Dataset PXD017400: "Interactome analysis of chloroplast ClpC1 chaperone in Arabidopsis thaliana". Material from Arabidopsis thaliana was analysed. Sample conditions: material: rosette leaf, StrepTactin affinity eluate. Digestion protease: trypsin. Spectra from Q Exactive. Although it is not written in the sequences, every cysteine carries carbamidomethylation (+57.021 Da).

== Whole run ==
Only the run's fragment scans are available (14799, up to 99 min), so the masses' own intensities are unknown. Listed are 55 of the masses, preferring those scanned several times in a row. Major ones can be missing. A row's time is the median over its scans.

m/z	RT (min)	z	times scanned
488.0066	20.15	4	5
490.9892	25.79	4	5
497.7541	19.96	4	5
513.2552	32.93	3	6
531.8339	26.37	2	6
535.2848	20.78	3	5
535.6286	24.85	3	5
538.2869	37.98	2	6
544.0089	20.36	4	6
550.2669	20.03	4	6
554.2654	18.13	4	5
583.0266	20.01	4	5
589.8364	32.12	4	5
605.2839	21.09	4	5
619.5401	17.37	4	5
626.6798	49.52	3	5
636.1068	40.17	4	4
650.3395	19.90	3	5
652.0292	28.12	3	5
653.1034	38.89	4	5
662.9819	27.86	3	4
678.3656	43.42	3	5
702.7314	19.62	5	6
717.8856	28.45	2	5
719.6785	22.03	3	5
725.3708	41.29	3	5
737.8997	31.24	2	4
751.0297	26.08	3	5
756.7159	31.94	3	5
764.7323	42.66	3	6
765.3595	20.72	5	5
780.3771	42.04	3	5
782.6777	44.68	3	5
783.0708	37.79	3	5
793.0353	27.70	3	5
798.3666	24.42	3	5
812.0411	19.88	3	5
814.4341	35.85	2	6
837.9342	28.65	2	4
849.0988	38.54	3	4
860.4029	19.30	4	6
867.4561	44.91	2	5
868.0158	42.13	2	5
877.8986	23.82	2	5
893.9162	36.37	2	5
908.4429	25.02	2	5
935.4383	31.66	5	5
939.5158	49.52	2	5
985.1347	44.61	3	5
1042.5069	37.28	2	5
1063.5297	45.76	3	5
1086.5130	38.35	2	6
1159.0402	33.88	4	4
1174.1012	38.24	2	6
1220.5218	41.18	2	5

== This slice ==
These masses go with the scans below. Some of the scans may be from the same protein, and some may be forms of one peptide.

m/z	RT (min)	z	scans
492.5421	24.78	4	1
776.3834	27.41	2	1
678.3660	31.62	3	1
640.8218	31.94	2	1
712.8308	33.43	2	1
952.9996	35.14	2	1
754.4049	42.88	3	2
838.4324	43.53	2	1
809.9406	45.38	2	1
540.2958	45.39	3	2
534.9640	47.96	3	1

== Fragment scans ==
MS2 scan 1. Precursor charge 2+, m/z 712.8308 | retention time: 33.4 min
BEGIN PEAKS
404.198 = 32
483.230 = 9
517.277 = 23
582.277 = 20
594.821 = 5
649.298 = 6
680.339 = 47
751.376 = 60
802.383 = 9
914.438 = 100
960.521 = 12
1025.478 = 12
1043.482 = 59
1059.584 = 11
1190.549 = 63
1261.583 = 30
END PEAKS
Ion assignments: y(4) (517.28), y(5) (680.34), y(6) (751.38), y(7) (914.44), y(8) (1043.48), y(9) (1190.55), y(10) (1261.58), y(8)-H2O (1025.48)
Candidate peptides: {"YAFEYAYLNN[+0.9840]R": "65%", "YAFEYAYLN[+0.9840]NR": "30%"}
Protein: Isocitrate dehydrogenase [NAD] regulatory subunit 1, mitochondrial (IDH1, Q8LFC0) (or a close relative)

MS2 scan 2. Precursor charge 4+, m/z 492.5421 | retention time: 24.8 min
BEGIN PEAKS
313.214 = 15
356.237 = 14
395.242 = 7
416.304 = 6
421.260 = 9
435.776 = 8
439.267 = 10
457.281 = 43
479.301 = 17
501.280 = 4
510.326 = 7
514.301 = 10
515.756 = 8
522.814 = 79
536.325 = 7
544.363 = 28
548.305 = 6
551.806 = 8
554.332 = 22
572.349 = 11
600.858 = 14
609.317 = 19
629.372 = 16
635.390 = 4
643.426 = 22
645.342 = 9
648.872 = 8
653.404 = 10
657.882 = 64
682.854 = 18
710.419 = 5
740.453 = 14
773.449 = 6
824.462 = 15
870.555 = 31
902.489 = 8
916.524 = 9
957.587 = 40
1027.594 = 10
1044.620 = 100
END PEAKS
Ion assignments: y(3) (416.30), y(4) (544.36), y(5) (643.43), y(7) (870.56), y(7)^2 (435.78), y(8) (957.59), y(8)^2 (479.30), y(9) (1044.62), y(9)^2 (522.81), y(10)^2 (572.35), y(11)^2 (600.86), y(12)^2 (629.37), y(13)^2 (657.88), b(5) (457.28), b(6) (554.33), b(7) (653.40), b(8) (710.42), b(10) (824.46), y(6)-NH3 (740.45), y(9)-NH3 (1027.59), y(9)-NH3^2 (514.30), y(13)-H2O^2 (648.87), b(5)-H2O (439.27), b(6)-H2O (536.33), b(7)-H2O (635.39)
Candidate peptides: {"GGLKTPVGGGVSSLNVQLRK": "99%"}
Protein: Isocitrate dehydrogenase [NAD] regulatory subunit 1, mitochondrial (IDH1, Q8LFC0)

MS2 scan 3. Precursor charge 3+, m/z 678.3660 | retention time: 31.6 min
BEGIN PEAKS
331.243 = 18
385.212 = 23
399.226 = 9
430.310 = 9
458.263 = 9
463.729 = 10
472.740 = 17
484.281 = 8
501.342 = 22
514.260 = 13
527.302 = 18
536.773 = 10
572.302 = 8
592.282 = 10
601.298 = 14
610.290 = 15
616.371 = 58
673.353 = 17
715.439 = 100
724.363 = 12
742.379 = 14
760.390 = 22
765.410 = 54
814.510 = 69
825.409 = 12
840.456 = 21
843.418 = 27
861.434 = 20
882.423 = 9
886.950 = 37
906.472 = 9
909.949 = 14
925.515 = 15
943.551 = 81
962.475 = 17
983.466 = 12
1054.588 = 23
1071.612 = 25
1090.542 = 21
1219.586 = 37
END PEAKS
Ion assignments: y(4) (430.31), y(5) (501.34), y(6) (616.37), y(7) (715.44), y(8) (814.51), y(9) (943.55), y(10) (1071.61), b(4) (458.26), b(6) (572.30), b(7) (673.35), b(8) (760.39), b(9) (861.43), b(10) (962.48), b(11) (1090.54), b(12) (1219.59), b(12)^2 (610.29), y(10)-NH3 (1054.59), y(10)-H2O^2 (527.30), b(8)-H2O (742.38), b(9)-H2O (843.42), b(10)-H2O^2 (472.74), b(11)-H2O^2 (536.77), b(12)-H2O^2 (601.30), int. VVDA (385.21), int. DAVI (399.23)
Candidate peptides: {"TKDLGGTSTTQEVVDAVIAK": "99%"}
Protein: Isocitrate dehydrogenase [NAD] regulatory subunit 1, mitochondrial (IDH1, Q8LFC0)

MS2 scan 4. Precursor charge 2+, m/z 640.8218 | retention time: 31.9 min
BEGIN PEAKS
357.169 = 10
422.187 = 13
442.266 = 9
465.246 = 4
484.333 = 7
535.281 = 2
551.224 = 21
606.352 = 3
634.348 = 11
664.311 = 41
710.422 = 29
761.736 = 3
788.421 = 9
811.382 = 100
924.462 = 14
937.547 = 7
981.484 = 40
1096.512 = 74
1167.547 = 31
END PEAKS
Ion assignments: y(3) (422.19), y(4) (551.22), y(5) (664.31), y(6) (811.38), y(7) (924.46), y(8) (981.48), y(9) (1096.51), y(10) (1167.55)
Candidate peptides: {"LADGLFLESCR": "99%"}
Protein: Isocitrate dehydrogenase [NAD] regulatory subunit 1, mitochondrial (IDH1, Q8LFC0) (or a close relative)
Further peaks fit a co-eluting peptide: HHLFVPGPVNIPEPVIR, charge 3, m/z 641.04; its peaks: b(4) (535.28), b(5) (634.35), y(6) (710.42), b(7) (788.42), y(8) (937.55)

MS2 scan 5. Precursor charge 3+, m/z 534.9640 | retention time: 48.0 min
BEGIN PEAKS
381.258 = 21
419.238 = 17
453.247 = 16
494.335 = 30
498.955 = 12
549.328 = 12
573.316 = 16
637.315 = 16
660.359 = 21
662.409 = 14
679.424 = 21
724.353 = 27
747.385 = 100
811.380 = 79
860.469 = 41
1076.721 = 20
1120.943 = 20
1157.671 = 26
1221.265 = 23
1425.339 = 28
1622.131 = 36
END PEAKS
Ion assignments: y(3) (419.24), y(5) (637.32), y(6) (724.35), y(7) (811.38), b(5) (453.25), b(7) (679.42), y(5)-CH4SO (573.32), y(7)-CH4SO (747.39), y(8)-CH4SO (860.47), y(11)-CH4SO (1157.67), int. PVALL (494.34)
Candidate peptides: {"ANPVALLLSSAM[+15.9949]MLR": "75%", "ANPVALLLSSAMM[+15.9949]LR": "15%"}
Protein: Isocitrate dehydrogenase [NAD] regulatory subunit 1, mitochondrial (IDH1, Q8LFC0) (or a close relative)

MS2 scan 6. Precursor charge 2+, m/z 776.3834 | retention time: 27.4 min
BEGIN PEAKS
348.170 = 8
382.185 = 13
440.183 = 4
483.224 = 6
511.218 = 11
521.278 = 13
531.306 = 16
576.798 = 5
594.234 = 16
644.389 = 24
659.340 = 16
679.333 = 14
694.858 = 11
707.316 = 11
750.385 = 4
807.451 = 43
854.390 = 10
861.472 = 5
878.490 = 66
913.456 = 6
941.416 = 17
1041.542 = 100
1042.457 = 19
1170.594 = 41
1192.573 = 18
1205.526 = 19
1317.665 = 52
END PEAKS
Ion assignments: y(4) (531.31), y(5) (644.39), y(6) (807.45), y(7) (878.49), y(8) (1041.54), y(8)^2 (521.28), y(9) (1170.59), y(10) (1317.67), y(10)^2 (659.34), y(11)^2 (694.86), b(3) (382.19), b(4) (511.22), y(7)-NH3 (861.47), y(9)-H2O^2 (576.80), a(4) (483.22), int. FEY (440.18)
Candidate peptides: {"YAFEYAYLNNRK": "99%"}
Protein: Isocitrate dehydrogenase [NAD] regulatory subunit 1, mitochondrial (IDH1, Q8LFC0) (or a close relative)

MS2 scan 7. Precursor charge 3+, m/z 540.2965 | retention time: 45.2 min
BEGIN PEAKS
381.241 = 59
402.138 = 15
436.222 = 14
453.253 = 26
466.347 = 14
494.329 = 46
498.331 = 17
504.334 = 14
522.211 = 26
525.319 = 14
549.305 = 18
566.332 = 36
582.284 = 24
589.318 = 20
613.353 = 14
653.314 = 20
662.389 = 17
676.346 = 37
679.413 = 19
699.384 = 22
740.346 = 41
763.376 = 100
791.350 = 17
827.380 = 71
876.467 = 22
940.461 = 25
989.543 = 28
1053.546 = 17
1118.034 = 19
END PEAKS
Ion assignments: y(4) (582.28), y(5) (653.31), y(6) (740.35), y(7) (827.38), y(8) (940.46), y(9) (1053.55), b(5) (453.25), b(6) (566.33), b(7) (679.41), y(5)-CH4SO (589.32), y(6)-CH4SO (676.35), y(7)-CH4SO (763.38), y(8)-CH4SO (876.47), y(9)-CH4SO (989.54), b(5)-NH3 (436.22), b(6)-NH3 (549.31), b(7)-NH3 (662.39)
Candidate peptides: {"ANPVALLLSSAM[+15.9949]M[+15.9949]LR": "99%"}
Protein: Isocitrate dehydrogenase [NAD] regulatory subunit 1, mitochondrial (IDH1, Q8LFC0) (or a close relative)

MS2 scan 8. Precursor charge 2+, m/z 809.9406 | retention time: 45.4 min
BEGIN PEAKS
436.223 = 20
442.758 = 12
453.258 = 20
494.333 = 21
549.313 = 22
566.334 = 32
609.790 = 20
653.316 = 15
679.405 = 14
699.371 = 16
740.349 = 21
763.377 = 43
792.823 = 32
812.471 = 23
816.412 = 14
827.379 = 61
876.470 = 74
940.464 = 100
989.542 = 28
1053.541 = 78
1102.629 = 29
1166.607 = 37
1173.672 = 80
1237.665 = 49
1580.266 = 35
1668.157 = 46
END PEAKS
Same neutral mass as scan 7, in a different charge state and at about the same time. Recurring here: that scan's b(6), b(7), y(5), y(6), y(7), y(8) and y(9).
Ion assignments: y(5) (653.32), y(6) (740.35), y(7) (827.38), y(8) (940.46), y(9) (1053.54), y(11) (1237.67), b(6) (566.33), b(7) (679.41), y(7)-CH4SO (763.38), y(8)-CH4SO (876.47), y(10)-CH4SO (1102.63), y(11)-CH4SO (1173.67), b(5)-NH3 (436.22), b(6)-NH3 (549.31), b(12)-H2O (1166.61), int. PVALL (494.33)
Candidate peptides: {"ANPVALLLSSAM[+15.9949]M[+15.9949]LR": "99%"}
Protein: Isocitrate dehydrogenase [NAD] regulatory subunit 1, mitochondrial (IDH1, Q8LFC0) (or a close relative)

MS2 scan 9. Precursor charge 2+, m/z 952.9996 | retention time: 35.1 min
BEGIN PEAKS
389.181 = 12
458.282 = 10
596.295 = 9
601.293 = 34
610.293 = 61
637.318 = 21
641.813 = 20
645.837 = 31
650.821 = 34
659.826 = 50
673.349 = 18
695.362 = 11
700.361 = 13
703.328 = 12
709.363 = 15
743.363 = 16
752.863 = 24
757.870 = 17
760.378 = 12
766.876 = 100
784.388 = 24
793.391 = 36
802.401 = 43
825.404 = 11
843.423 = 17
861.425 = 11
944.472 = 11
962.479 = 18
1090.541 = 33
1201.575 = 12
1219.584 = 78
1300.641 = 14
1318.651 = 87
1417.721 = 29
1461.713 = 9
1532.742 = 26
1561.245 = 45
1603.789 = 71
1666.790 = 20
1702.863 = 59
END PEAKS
Relative to scan 3, the neutral mass is about 128.09 Da lighter. Recurring here: scan 3's b(7), b(8), b(9), b(10), b(11), b(12) and b(12)^2.
Ion assignments: b(7) (673.35), b(8) (760.38), b(9) (861.43), b(10) (962.48), b(11) (1090.54), b(12) (1219.58), b(12)^2 (610.29), b(13) (1318.65), b(13)^2 (659.83), b(14) (1417.72), b(14)^2 (709.36), b(15) (1532.74), b(15)^2 (766.88), b(16) (1603.79), b(16)^2 (802.40), b(17) (1702.86), b(8)-NH3 (743.36), b(9)-H2O (843.42), b(12)-H2O (1201.58), b(12)-H2O^2 (601.29), b(13)-H2O (1300.64), b(13)-H2O^2 (650.82), b(14)-H2O^2 (700.36), b(15)-H2O^2 (757.87), b(16)-H2O^2 (793.39), p-NH3^2 (944.47)
Candidate peptides: {"TKDLGGTSTTQEVVDAVIA": "99%"}
Protein: Isocitrate dehydrogenase [NAD] regulatory subunit 1, mitochondrial (IDH1, Q8LFC0)

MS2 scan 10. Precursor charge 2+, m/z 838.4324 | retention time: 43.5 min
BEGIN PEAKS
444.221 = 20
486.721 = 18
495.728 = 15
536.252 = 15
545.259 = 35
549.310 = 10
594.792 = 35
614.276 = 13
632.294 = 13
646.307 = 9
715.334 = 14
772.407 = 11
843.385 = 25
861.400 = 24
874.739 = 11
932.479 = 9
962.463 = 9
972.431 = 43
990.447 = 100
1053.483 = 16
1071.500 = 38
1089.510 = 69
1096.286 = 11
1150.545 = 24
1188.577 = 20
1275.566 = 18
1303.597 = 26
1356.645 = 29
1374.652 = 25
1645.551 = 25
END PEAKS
Relative to scan 9, this peptide measures about 229.13 Da lighter. Moved by the same mass: scan 9's b(9) to 632.29 (b(7) here), b(11) to 861.40 (b(9) here), b(12) to 990.45 (b(10) here), b(13) to 1089.51 (b(11) here), b(14) to 1188.58 (b(12) here).
Ion assignments: b(7) (632.29), b(9) (861.40), b(10) (990.45), b(11) (1089.51), b(12) (1188.58), b(13) (1303.60), b(14) (1374.65), b(7)-H2O (614.28), b(8)-H2O (715.33), b(9)-H2O (843.39), b(10)-H2O (972.43), b(11)-H2O (1071.50), b(14)-H2O (1356.65)
Candidate peptides: {"DLGGTSTTQEVVDAVIA": "85%"}
Protein: Isocitrate dehydrogenase [NAD] regulatory subunit 1, mitochondrial (IDH1, Q8LFC0)

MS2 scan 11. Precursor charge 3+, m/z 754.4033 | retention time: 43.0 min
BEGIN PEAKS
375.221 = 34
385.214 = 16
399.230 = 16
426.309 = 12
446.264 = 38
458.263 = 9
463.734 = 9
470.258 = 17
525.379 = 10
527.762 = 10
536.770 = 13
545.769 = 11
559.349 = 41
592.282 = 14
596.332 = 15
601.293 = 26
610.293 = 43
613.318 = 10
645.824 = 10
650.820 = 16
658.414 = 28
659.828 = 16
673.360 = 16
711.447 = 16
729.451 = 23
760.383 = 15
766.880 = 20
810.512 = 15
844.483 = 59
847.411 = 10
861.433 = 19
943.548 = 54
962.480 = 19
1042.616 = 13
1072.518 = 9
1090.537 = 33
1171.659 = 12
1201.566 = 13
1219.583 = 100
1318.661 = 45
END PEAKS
Compared with scan 3, the neutral mass is about 228.11 Da heavier. The peaks in common include that scan's b(4), b(7), b(8), b(9), b(10), b(11), b(12) and b(12)^2. Shifted by that mass: that scan's y(4) to 658.41 (y(6) here), y(5) to 729.45 (y(7) here), y(6) to 844.48 (y(8) here), y(7) to 943.55 (y(9) here), y(8) to 1042.62 (y(10) here).
Ion assignments: y(3) (375.22), y(4) (446.26), y(5) (559.35), y(6) (658.41), y(7) (729.45), y(8) (844.48), y(9) (943.55), y(10) (1042.62), y(11) (1171.66), b(4) (458.26), b(7) (673.36), b(8) (760.38), b(9) (861.43), b(10) (962.48), b(11) (1090.54), b(11)^2 (545.77), b(12) (1219.58), b(12)^2 (610.29), b(13) (1318.66), b(13)^2 (659.83), b(15)^2 (766.88), y(7)-H2O (711.45), b(11)-H2O (1072.52), b(11)-H2O^2 (536.77), b(12)-H2O (1201.57), b(12)-H2O^2 (601.29), b(13)-H2O^2 (650.82), int. IAKL (426.31)
Candidate peptides: {"TKDLGGTSTTQEVVDAVIAKLD": "99%"}
Protein: Isocitrate dehydrogenase [NAD] regulatory subunit 1, mitochondrial (IDH1, Q8LFC0)

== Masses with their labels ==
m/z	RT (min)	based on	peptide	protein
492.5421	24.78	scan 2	GGLKTPVGGGVSSLNVQLRK	IDH1
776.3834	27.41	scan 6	YAFEYAYLNNRK	IDH1 (or a close relative)
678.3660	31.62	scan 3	TKDLGGTSTTQEVVDAVIAK	IDH1
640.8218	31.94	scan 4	LADGLFLESCR	IDH1 (or a close relative)
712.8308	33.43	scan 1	YAFEYAYLNN[+0.9840]R (site uncertain)	IDH1 (or a close relative)
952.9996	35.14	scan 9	TKDLGGTSTTQEVVDAVIA	IDH1
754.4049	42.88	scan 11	TKDLGGTSTTQEVVDAVIAKLD	IDH1
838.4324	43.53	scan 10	DLGGTSTTQEVVDAVIA	IDH1
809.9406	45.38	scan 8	ANPVALLLSSAM[+15.9949]M[+15.9949]LR	IDH1 (or a close relative)
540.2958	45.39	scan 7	ANPVALLLSSAM[+15.9949]M[+15.9949]LR	IDH1 (or a close relative)
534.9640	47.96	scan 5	ANPVALLLSSAM[+15.9949]MLR (site uncertain)	IDH1 (or a close relative)

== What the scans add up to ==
- Scans 1, 2, 3, 4, 5, 6, 7, 8, 9, 10 and 11: 9 peptides of Isocitrate dehydrogenase [NAD] regulatory subunit 1, mitochondrial (IDH1, Q8LFC0). These scans cover residues 98-117, 183-194, 207-217, 306-320 and 346-367 of its 367 residues. 4 of the peptides could also come from a close relative.